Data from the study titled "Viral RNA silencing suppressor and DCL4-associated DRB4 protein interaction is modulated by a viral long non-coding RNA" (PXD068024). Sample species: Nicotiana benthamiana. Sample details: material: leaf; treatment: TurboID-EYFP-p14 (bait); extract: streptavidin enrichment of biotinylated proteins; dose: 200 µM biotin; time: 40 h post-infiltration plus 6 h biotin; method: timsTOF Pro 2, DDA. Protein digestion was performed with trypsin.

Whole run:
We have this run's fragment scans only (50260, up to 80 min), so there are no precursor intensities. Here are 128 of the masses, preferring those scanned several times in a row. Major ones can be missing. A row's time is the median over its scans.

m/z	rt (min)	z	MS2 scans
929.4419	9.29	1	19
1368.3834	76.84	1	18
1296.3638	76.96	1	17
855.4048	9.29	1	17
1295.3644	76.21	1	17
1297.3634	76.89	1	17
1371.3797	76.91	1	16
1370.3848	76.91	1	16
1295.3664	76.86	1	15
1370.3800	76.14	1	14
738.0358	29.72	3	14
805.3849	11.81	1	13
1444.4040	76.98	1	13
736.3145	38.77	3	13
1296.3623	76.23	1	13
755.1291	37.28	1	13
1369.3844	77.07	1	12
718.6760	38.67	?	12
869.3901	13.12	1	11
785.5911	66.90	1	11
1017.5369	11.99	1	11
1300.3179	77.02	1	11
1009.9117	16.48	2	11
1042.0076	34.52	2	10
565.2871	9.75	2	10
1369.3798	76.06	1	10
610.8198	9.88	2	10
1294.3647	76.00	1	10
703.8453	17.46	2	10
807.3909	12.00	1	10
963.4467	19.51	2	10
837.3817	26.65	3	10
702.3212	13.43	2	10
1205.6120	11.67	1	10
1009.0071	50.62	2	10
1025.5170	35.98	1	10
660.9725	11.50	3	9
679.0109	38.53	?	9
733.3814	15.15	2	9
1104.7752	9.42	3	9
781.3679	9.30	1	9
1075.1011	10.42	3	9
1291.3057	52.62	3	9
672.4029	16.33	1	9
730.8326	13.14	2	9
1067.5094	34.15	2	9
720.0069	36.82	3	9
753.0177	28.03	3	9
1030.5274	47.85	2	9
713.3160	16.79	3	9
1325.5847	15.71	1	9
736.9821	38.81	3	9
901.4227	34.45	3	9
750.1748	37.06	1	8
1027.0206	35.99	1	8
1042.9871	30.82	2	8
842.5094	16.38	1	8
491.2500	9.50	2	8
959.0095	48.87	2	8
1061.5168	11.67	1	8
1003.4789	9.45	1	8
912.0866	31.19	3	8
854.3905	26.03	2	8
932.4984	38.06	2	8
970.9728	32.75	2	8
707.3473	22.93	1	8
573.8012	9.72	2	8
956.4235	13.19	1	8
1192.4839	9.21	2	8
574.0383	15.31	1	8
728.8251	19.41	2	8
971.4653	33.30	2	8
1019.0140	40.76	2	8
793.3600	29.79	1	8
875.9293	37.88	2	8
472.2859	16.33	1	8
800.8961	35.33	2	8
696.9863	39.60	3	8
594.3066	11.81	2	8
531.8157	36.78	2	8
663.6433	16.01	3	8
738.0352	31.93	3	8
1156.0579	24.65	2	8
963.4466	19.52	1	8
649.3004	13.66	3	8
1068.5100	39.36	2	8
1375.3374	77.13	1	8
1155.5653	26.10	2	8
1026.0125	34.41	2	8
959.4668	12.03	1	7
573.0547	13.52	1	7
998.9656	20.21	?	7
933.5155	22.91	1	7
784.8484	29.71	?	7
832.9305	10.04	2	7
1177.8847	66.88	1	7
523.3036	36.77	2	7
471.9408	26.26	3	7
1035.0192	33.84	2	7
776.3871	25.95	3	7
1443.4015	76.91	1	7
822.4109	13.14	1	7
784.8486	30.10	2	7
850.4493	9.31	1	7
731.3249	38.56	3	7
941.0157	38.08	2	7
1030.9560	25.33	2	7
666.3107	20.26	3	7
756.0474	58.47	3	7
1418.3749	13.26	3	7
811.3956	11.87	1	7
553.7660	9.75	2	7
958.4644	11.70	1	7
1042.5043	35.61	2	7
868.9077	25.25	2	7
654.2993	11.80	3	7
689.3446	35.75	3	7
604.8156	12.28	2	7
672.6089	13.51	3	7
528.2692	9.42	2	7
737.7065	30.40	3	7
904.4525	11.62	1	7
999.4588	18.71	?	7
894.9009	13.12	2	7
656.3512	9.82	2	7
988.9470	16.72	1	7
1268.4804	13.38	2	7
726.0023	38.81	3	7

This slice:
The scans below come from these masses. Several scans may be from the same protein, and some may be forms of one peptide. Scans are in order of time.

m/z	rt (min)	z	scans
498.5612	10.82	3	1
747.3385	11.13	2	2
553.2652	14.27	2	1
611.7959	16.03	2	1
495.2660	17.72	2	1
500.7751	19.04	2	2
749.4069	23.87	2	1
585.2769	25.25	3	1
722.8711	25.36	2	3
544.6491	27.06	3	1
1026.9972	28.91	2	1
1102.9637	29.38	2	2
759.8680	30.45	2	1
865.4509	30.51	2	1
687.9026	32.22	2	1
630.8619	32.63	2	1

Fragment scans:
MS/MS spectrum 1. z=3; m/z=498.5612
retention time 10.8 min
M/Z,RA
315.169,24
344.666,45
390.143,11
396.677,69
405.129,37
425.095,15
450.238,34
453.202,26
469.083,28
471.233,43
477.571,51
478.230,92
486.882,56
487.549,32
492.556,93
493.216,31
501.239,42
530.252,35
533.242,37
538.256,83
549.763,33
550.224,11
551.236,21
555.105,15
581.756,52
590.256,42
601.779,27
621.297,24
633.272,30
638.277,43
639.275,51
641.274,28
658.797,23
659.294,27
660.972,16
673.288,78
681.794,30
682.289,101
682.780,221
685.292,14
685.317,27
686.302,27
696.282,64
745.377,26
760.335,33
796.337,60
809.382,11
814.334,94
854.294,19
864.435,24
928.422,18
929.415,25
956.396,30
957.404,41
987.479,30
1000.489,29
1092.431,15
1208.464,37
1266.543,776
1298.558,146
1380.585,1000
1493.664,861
What it could be:
#1 INSDHIEM(ox)YAER | 0.99
Protein: Acetyl-CoA carboxylase 1-like isoform X1 (LOC104245666, A0A1U7Y923, Nicotiana sylvestris)
Peak identities: 1380.585 is y(11), 1493.664 is precursor, 1266.543 is y(10), 682.289 is y(11)-NH3++, 814.334 is y(6), 492.556 is precursor-H2O+++, 538.256 is y(4), 396.677 is b(7)-NH3++, 796.337 is y(6)-H2O, 581.756 is y(9)-NH3++, 590.256 is y(9)++, 956.396 is b(8), 681.794 is y(11)-H2O++, 315.169 is b(3), 621.297 is y(5)-CH4SO, 551.236 is b(9)-H2O++, 685.292 is y(5), 809.382 is b(7), 550.224 is b(5)-NH3

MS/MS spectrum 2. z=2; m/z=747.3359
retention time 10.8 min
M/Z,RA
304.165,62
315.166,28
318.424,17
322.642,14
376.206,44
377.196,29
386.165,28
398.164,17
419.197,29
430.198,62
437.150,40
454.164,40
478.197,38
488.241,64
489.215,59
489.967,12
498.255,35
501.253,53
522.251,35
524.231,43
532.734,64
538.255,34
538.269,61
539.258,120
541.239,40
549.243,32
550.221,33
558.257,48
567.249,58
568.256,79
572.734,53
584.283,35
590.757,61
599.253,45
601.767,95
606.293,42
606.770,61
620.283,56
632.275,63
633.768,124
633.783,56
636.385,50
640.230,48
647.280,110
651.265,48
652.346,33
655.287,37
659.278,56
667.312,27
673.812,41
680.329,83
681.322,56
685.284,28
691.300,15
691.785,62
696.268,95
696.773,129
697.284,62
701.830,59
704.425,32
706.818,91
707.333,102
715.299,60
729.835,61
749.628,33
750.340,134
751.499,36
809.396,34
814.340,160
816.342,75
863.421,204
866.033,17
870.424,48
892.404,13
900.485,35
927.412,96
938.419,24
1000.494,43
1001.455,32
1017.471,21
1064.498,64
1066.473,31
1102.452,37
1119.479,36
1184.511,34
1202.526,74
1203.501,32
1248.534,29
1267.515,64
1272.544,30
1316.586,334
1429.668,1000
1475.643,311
Same neutral mass as scan 1, at another charge and at about the same time. The peaks in common include that scan's b(3), y(4), y(5) and y(6).
What it could be:
#1 INSDHIEM(ox)YAER | 0.99
Protein: Acetyl-CoA carboxylase 1-like isoform X1 (LOC104245666, A0A1U7Y923, Nicotiana sylvestris)
Peak identities: 1316.586 is y(11)-CH4SO, 863.421 is y(7)-CH4SO, 814.340 is y(6), 750.340 is y(6)-CH4SO, 633.768 is y(10)++, 539.258 is a(5), 927.412 is y(7), 680.329 is b(6), 1064.498 is y(8), 430.198 is b(4), 304.165 is y(2), 567.249 is b(5), 651.265 is b(11)-H2O++, 524.231 is y(8)-NH3++, 1102.452 is b(9)-NH3, 1119.479 is b(9), 538.255 is y(4), 550.221 is b(5)-NH3, 549.243 is b(5)-H2O, 1248.534 is y(10)-H2O, 315.166 is b(3), 685.284 is y(5), 938.419 is b(8)-H2O

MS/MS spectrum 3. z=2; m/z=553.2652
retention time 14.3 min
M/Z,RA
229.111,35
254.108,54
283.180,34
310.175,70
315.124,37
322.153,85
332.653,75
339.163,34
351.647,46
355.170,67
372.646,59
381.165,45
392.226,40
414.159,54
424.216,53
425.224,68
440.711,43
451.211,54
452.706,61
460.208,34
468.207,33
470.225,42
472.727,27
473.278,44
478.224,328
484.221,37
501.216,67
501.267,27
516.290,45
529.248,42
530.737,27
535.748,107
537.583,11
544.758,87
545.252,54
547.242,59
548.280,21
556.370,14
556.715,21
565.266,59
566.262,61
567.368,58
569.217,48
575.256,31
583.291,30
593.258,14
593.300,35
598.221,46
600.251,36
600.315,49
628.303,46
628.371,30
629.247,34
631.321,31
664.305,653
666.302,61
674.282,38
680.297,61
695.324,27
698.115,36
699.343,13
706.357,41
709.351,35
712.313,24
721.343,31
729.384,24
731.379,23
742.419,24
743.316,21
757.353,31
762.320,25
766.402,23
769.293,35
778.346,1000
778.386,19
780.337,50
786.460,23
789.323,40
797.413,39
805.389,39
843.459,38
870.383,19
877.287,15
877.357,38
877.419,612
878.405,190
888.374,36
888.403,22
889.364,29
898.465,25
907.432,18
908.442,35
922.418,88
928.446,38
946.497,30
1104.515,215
What it could be:
#1 EVVNWESSR | 0.98
Protein: Acetyl-CoA carboxylase 1-like isoform X1 (LOC104245666, A0A1U7Y923, Nicotiana sylvestris)
Peak identities: 778.346 is y(6), 664.305 is y(5), 877.419 is y(7), 478.224 is y(4), 544.758 is precursor-NH3++, 332.653 is y(5)++, 310.175 is b(3)-H2O, 424.216 is b(4)-H2O, 600.315 is a(5), 628.303 is b(5), 381.165 is y(6)-NH3++, 460.208 is y(4)-H2O, 757.353 is b(6)

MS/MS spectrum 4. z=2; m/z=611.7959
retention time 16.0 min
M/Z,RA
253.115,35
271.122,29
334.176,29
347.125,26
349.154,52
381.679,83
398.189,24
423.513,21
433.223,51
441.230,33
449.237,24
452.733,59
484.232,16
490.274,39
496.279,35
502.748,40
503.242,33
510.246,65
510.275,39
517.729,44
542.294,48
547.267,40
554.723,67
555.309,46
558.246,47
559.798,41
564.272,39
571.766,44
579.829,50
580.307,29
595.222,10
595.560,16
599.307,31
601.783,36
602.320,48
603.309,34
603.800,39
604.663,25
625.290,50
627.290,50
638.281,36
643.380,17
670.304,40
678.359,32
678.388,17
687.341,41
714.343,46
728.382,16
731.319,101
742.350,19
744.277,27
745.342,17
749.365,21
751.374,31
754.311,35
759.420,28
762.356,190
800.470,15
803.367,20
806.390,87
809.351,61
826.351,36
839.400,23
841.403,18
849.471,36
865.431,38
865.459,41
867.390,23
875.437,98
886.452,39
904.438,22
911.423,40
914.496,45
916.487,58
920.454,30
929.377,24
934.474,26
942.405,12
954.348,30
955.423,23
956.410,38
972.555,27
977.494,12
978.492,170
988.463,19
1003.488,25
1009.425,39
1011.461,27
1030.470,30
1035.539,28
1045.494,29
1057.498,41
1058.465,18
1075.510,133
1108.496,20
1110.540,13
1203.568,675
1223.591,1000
What it could be:
#1 FAELHDTSFR | 0.90
Protein: Acetyl-CoA carboxylase 1-like isoform X1 (LOC104245666, A0A1U7Y923, Nicotiana sylvestris)
Peak identities: 762.356 is y(6), 1075.510 is y(9), 875.437 is y(7), 381.679 is y(6)++, 625.290 is y(5), 1057.498 is y(9)-H2O, 502.748 is y(8)++, 510.275 is y(4), 1030.470 is b(9)-H2O

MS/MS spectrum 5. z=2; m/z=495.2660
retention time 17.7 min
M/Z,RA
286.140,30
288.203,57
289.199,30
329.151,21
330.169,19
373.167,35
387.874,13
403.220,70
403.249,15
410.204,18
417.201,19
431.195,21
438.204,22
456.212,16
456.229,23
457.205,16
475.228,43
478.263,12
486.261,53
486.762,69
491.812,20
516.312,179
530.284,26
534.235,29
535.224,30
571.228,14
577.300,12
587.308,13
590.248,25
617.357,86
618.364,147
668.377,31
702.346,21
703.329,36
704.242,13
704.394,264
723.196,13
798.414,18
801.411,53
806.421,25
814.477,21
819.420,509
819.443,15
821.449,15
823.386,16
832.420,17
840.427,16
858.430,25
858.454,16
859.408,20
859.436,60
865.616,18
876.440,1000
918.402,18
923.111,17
What it could be:
#1 IGDSTLDLR | 0.99
Protein: Acetyl-CoA carboxylase 1-like isoform X1 (LOC104245666, A0A1U7Y923, Nicotiana sylvestris)
Peak identities: 876.440 is y(8), 819.420 is y(7), 704.394 is y(6), 516.312 is y(4), 617.357 is y(5), 288.203 is y(2), 486.261 is precursor-H2O++, 801.411 is y(7)-H2O, 373.167 is b(4), 286.140 is b(3), 858.430 is y(8)-H2O, 859.408 is y(8)-NH3, 417.201 is internal-DSTL, 456.212 is b(5)-H2O, 587.308 is b(6)

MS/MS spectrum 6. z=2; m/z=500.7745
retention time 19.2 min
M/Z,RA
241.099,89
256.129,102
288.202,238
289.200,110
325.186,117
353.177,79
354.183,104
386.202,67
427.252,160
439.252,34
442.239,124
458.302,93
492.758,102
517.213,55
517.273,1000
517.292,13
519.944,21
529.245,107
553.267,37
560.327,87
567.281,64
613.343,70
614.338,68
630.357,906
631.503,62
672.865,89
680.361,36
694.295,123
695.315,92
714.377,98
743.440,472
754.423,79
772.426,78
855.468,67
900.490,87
What it could be:
#1 EQLINDLR | 0.85
Protein: Acetyl-CoA carboxylase 1-like isoform X1 (LOC104245666, A0A1U7Y923, Nicotiana sylvestris)
Peak identities: 517.273 is y(4), 630.357 is y(5), 743.440 is y(6), 288.202 is y(2), 427.252 is y(7)-H2O++, 353.177 is b(3)-H2O, 386.202 is y(3)-NH3

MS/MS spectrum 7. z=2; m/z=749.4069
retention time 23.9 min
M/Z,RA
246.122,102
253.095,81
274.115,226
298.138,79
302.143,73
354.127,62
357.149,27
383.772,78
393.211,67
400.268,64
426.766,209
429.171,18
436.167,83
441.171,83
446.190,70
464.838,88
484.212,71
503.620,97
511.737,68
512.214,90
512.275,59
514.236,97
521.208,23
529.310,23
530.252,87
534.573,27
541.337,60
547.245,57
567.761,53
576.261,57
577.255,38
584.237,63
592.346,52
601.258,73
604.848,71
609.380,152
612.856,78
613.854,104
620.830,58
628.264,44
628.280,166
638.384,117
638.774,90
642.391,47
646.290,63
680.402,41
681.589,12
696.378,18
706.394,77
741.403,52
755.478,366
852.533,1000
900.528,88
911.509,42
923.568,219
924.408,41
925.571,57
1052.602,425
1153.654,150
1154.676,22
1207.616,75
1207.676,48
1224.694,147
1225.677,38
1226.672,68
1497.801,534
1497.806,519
What it could be:
#1 SWATEAPLIERPK | 0.99
Protein: Acetyl-CoA carboxylase 1-like isoform X1 (LOC104245666, A0A1U7Y923, Nicotiana sylvestris)
Peak identities: 852.533 is y(7), 1497.806 is precursor, 1052.602 is y(9), 755.478 is y(6), 274.115 is b(2), 923.568 is y(8), 426.766 is y(7)++, 628.280 is b(6)-H2O, 1153.654 is y(10), 1224.694 is y(11), 246.122 is a(2), 298.138 is internal-EAP, 612.856 is y(11)++, 400.268 is y(3), 646.290 is b(6), 512.275 is y(4)-NH3, 1207.676 is y(11)-NH3, 642.391 is y(5), 529.310 is y(4)

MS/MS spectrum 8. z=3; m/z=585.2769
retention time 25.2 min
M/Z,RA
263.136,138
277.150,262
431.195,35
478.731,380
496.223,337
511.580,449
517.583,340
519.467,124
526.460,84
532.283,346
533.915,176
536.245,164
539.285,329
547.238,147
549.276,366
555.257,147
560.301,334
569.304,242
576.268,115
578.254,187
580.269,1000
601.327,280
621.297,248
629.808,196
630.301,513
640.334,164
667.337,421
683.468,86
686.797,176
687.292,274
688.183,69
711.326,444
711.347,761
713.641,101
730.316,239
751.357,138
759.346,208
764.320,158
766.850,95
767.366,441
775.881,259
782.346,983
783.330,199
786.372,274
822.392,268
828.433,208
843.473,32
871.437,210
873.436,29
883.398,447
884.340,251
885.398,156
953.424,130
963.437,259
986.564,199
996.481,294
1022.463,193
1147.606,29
What it could be:
#1 GFQYVYLTPEDHER | 0.90
Protein: Acetyl-CoA carboxylase 1-like isoform X1 (LOC104245666, A0A1U7Y923, Nicotiana sylvestris)
Peak identities: 580.269 is y(9)++, 782.346 is y(6), 711.347 is y(11)++, 883.398 is y(7), 496.223 is b(4), 996.481 is y(8), 621.297 is y(10)-NH3++, 871.437 is b(7), 629.808 is y(10)++, 578.254 is b(5)-NH3, 766.850 is y(12)-NH3++

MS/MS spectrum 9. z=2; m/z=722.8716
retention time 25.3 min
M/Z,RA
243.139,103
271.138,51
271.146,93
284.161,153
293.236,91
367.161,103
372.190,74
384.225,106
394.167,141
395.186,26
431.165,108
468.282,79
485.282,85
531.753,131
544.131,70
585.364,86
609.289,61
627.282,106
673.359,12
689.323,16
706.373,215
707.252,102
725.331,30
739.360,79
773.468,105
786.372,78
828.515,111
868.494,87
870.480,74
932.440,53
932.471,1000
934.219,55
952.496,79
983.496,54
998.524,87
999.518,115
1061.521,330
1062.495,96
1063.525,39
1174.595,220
What it could be:
#1 GNVLEPEGM(ox)IEIK | 0.90
Protein: Acetyl-CoA carboxylase 1-like isoform X1 (LOC104245666, A0A1U7Y923, Nicotiana sylvestris)
Peak identities: 932.471 is y(8), 1061.521 is y(9), 1174.595 is y(10), 706.373 is y(6), 384.225 is b(4), 739.360 is b(7), 271.138 is b(3)

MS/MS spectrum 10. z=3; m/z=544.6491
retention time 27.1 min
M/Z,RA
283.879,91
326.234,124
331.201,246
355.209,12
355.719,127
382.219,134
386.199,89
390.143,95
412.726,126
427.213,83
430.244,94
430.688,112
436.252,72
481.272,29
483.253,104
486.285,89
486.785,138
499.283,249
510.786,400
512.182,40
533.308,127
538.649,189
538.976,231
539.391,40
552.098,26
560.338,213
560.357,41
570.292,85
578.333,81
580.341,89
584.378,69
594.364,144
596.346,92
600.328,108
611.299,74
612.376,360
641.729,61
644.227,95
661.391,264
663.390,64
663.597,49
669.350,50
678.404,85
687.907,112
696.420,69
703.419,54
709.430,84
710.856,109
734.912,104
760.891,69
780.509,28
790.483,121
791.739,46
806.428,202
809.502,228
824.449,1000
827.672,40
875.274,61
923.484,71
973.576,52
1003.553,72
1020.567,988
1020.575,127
What it could be:
#1 EKQLLPVYTQIATK | 0.99
Protein: Acetyl-CoA carboxylase 1-like isoform X1 (LOC104245666, A0A1U7Y923, Nicotiana sylvestris)
Peak identities: 824.449 is y(7), 510.786 is y(9)++, 612.376 is b(5), 661.391 is y(6), 499.283 is b(4), 331.201 is y(6)++, 538.976 is precursor-NH3+++, 560.338 is y(5), 806.428 is y(7)-H2O, 538.649 is precursor-H2O+++, 594.364 is b(5)-H2O, 1020.575 is y(9), 412.726 is y(7)++, 790.483 is b(7)-H2O, 687.907 is y(12)++, 734.912 is b(13)-NH3++, 386.199 is b(3), 486.285 is b(8)++, 709.430 is b(6), 1003.553 is y(9)-NH3, 584.378 is a(5), 481.272 is b(4)-H2O, 355.209 is b(6)++

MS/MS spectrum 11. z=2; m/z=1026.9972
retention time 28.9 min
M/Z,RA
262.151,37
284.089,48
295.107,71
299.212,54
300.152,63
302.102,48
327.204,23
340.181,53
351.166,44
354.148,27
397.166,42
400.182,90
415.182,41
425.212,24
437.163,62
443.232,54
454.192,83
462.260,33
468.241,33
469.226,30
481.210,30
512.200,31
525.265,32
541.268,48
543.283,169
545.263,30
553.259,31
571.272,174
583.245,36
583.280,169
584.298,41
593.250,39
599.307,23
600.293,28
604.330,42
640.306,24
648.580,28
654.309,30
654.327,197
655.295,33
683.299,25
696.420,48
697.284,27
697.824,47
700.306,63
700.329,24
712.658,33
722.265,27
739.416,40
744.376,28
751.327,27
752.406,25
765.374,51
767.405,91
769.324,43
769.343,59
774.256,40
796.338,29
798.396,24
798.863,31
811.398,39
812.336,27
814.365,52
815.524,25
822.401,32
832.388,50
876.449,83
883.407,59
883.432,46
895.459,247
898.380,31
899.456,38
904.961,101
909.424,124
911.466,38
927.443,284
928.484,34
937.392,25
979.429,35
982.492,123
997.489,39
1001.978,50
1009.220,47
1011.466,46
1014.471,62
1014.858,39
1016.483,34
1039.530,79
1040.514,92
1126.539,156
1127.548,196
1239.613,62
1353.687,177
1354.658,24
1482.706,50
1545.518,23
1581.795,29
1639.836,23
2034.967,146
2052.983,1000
What it could be:
#1 EDGLGVENLSGSGAIASAYSR | 0.99
Protein: Acetyl-CoA carboxylase 1-like isoform X1 (LOC104245666, A0A1U7Y923, Nicotiana sylvestris)
Peak identities: 2052.983 is precursor, 927.443 is b(9), 895.459 is y(9), 654.327 is y(6), 1127.548 is y(12) M+1, 1353.687 is y(14), 571.272 is b(6), 583.280 is y(5), 1126.539 is y(12), 909.424 is b(9)-H2O, 982.492 is y(10), 904.961 is y(19)++, 767.405 is y(7), 400.182 is internal-GVEN, 454.192 is b(5)-H2O, 876.449 is y(18)++, 1039.530 is y(11), 700.306 is b(7), 1014.471 is b(10), 1239.613 is y(13), 814.365 is b(8), 1482.706 is y(15), 284.089 is b(3)-H2O, 302.102 is b(3), 397.166 is b(4)-H2O, 415.182 is b(4), 811.398 is y(17)-NH3++, 262.151 is y(2), 553.259 is b(6)-H2O, 796.338 is b(8)-H2O, 1581.795 is y(16), 425.212 is y(3), 327.204 is internal-GLGV

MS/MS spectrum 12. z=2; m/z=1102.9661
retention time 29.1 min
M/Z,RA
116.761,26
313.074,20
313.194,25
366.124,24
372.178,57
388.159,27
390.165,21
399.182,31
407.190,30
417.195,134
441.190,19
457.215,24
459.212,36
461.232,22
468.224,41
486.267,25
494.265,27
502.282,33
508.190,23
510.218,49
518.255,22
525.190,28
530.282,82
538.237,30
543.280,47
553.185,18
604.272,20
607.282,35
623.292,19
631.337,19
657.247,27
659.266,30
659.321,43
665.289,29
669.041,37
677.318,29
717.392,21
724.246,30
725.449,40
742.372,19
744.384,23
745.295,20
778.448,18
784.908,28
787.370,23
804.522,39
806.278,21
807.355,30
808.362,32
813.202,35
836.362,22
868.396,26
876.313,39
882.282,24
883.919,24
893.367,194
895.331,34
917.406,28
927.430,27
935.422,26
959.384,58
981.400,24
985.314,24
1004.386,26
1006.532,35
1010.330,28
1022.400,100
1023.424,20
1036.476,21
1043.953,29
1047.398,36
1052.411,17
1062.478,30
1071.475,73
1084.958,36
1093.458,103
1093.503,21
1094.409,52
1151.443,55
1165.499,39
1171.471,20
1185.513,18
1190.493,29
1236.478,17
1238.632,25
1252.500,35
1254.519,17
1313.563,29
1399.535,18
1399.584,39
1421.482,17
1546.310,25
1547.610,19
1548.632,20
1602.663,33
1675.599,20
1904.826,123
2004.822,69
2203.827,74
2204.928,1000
What it could be:
#1 SLSELEM(ox)FTEEGDNM(ox)DTPK | 0.99
Protein: Acetyl-CoA carboxylase 1-like isoform X1 (LOC104245666, A0A1U7Y923, Nicotiana sylvestris)
Peak identities: 2204.928 is precursor, 893.367 is y(8), 417.195 is b(4), 1022.400 is y(9), 530.282 is b(5), 2004.822 is y(17), 959.384 is y(16)++, 372.178 is internal-ELE, 1151.443 is y(10), 543.280 is y(5)-CH4SO, 659.321 is b(6), 1399.584 is y(12), 1165.499 is b(10)-H2O, 459.212 is internal-SELE, 607.282 is y(5), 1252.500 is y(11), 399.182 is b(4)-H2O, 935.422 is b(8)-H2O, 1004.386 is y(9)-H2O, 836.362 is y(7), 1036.476 is b(9)-H2O

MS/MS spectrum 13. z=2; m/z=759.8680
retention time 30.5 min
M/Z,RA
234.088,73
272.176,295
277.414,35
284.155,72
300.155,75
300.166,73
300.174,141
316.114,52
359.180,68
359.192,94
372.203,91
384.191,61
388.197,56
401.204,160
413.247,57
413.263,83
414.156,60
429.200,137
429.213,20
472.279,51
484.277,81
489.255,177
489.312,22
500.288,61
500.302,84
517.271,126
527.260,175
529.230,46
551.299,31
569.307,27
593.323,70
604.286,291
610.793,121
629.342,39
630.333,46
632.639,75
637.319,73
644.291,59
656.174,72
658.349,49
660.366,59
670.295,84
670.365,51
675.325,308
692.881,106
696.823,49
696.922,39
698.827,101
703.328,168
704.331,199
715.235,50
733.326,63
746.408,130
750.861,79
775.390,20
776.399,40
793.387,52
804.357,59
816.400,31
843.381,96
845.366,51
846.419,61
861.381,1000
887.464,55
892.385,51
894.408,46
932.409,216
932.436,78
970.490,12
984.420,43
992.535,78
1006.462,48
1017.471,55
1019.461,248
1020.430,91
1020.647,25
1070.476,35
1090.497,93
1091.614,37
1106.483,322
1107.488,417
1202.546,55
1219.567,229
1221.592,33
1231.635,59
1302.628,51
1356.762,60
What it could be:
#1 LWISSAGEAN(deam)GAWR | 0.99
Protein: Acetyl-CoA carboxylase 1-like isoform X1 (LOC104245666, A0A1U7Y923, Nicotiana sylvestris)
Peak identities: 861.381 is y(8), 1107.488 is y(11) M+1, 1106.483 is y(11), 675.325 is y(6), 272.176 is a(2), 604.286 is y(5), 1019.461 is y(10), 1219.567 is y(12), 932.409 is y(9), 489.255 is y(4), 703.328 is y(13)++, 300.174 is b(2), 843.381 is y(8)-H2O, 359.192 is internal-ISSA, 750.861 is precursor-H2O++, 500.288 is b(4), 804.357 is y(7), 413.247 is b(3), 1202.546 is y(12)-NH3, 316.114 is internal-EAN(deam), 658.349 is b(6), 1070.476 is b(11)-NH3, 569.307 is b(5)-H2O

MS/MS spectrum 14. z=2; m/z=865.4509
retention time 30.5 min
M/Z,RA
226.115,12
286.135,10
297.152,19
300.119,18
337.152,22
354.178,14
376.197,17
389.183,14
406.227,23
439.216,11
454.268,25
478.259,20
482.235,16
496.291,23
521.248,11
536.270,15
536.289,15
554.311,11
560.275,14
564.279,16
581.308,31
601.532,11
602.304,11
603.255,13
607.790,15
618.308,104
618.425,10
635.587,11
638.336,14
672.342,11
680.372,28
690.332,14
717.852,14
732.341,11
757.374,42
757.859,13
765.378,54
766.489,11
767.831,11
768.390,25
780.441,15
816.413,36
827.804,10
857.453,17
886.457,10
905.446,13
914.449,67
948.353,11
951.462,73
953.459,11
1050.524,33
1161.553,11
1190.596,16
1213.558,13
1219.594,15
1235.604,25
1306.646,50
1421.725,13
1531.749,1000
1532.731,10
What it could be:
#1 VVPQAGQVWFPDSATK | 0.99
Protein: Acetyl-CoA carboxylase 1-like isoform X1 (LOC104245666, A0A1U7Y923, Nicotiana sylvestris)
Peak identities: 1531.749 is y(14), 618.308 is y(6), 951.462 is y(8), 765.378 is y(7), 1306.646 is y(12), 757.374 is y(14)-H2O++, 1050.524 is y(9), 680.372 is b(7), 1235.604 is y(11), 406.227 is y(4), 478.259 is b(5)-NH3, 300.119 is internal-PDS, 482.235 is internal-PQAGQ, 354.178 is internal-PQAG, 717.852 is y(13)++, 757.859 is y(14)-NH3++, 1161.553 is y(10)-NH3

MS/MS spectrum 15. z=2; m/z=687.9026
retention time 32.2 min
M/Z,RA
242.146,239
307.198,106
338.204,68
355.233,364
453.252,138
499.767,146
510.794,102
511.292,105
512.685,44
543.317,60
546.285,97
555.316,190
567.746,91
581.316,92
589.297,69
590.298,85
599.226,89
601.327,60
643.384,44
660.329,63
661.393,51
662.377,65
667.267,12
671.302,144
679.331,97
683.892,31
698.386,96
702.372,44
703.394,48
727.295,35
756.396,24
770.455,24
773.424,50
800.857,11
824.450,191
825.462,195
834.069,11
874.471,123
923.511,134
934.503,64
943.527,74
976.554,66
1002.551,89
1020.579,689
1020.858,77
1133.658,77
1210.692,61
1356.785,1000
Compared with scan 10, the neutral mass is about 257.13 Da lighter. The peaks in common include scan 10's y(6), y(7), y(9) and y(9)++. Moved by the same mass: scan 10's b(4) to 242.146 (b(2) here), b(5) to 355.233 (b(3) here).
What it could be:
#1 QLLPVYTQIATK | 0.99
Protein: Acetyl-CoA carboxylase 1-like isoform X1 (LOC104245666, A0A1U7Y923, Nicotiana sylvestris)
Peak identities: 1020.579 is y(9), 355.233 is b(3), 242.146 is b(2), 824.450 is y(7), 453.252 is y(8)-H2O++, 923.511 is y(8), 511.292 is y(9)++ M+1, 510.794 is y(9)++, 1002.551 is y(9)-H2O, 1133.658 is y(10), 943.527 is b(8), 589.297 is internal-PVYTQ, 338.204 is b(3)-NH3, 1210.692 is b(11)-H2O, 543.317 is y(5)-NH3, 661.393 is y(6), 643.384 is y(6)-H2O

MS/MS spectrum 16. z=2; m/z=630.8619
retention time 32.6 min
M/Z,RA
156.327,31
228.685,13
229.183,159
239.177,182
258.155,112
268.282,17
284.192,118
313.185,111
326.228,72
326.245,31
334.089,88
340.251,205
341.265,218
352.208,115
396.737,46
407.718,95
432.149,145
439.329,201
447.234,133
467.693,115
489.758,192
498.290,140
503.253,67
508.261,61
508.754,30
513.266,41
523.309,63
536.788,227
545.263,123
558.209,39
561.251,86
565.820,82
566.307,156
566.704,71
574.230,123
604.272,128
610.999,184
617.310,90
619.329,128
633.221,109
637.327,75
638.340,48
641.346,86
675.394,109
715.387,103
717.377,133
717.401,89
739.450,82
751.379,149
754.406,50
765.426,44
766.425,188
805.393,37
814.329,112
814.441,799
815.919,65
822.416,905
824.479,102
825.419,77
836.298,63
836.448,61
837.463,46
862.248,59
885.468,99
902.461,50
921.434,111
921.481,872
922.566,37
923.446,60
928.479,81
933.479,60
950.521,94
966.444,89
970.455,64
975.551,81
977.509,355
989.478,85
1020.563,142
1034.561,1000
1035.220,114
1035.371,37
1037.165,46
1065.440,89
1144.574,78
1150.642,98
What it could be:
#1 IIIVANDVTFR | 0.90
Protein: Acetyl-CoA carboxylase 1-like isoform X1 (LOC104245666, A0A1U7Y923, Nicotiana sylvestris)
Peak identities: 1034.561 is y(9), 822.416 is y(7), 921.481 is y(8), 439.329 is b(4), 751.379 is y(6), 619.329 is y(5)-H2O, 565.820 is y(10)-NH3++, 637.327 is y(5), 805.393 is y(7)-NH3, 326.245 is internal-IIV

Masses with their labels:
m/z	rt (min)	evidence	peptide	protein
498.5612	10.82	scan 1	INSDHIEM(ox)YAER	Acetyl-CoA carboxylase 1-like isoform X1 (A0A1U7Y923)
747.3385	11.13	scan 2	INSDHIEM(ox)YAER	Acetyl-CoA carboxylase 1-like isoform X1 (A0A1U7Y923)
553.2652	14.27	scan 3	EVVNWESSR	Acetyl-CoA carboxylase 1-like isoform X1 (A0A1U7Y923)
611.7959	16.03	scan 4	FAELHDTSFR	Acetyl-CoA carboxylase 1-like isoform X1 (A0A1U7Y923)
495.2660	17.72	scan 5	IGDSTLDLR	Acetyl-CoA carboxylase 1-like isoform X1 (A0A1U7Y923)
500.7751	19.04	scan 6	EQLINDLR	Acetyl-CoA carboxylase 1-like isoform X1 (A0A1U7Y923)
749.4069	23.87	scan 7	SWATEAPLIERPK	Acetyl-CoA carboxylase 1-like isoform X1 (A0A1U7Y923)
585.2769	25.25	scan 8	GFQYVYLTPEDHER	Acetyl-CoA carboxylase 1-like isoform X1 (A0A1U7Y923)
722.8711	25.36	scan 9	GNVLEPEGM(ox)IEIK	Acetyl-CoA carboxylase 1-like isoform X1 (A0A1U7Y923)
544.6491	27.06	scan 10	EKQLLPVYTQIATK	Acetyl-CoA carboxylase 1-like isoform X1 (A0A1U7Y923)
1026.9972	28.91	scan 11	EDGLGVENLSGSGAIASAYSR	Acetyl-CoA carboxylase 1-like isoform X1 (A0A1U7Y923)
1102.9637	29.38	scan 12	SLSELEM(ox)FTEEGDNM(ox)DTPK	Acetyl-CoA carboxylase 1-like isoform X1 (A0A1U7Y923)
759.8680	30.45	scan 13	LWISSAGEAN(deam)GAWR	Acetyl-CoA carboxylase 1-like isoform X1 (A0A1U7Y923)
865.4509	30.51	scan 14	VVPQAGQVWFPDSATK	Acetyl-CoA carboxylase 1-like isoform X1 (A0A1U7Y923)
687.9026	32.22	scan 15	QLLPVYTQIATK	Acetyl-CoA carboxylase 1-like isoform X1 (A0A1U7Y923)
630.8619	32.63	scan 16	IIIVANDVTFR	Acetyl-CoA carboxylase 1-like isoform X1 (A0A1U7Y923)

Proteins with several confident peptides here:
- Scans 1, 2, 3, 4, 5, 6, 7, 8, 9, 10, 11, 12, 13, 14, 15 and 16: 15 peptides of Acetyl-CoA carboxylase 1-like isoform X1 (LOC104245666, A0A1U7Y923, Nicotiana sylvestris). These scans cover residues 1070-1088, 1491-1504, 1586-1598, 1653-1663, 1723-1736, 1764-1784, 1982-1997, 2072-2083, 2087-2099, 2146-2169, 2178-2186, 2273-2281 and 2300-2307 of its 2311 residues.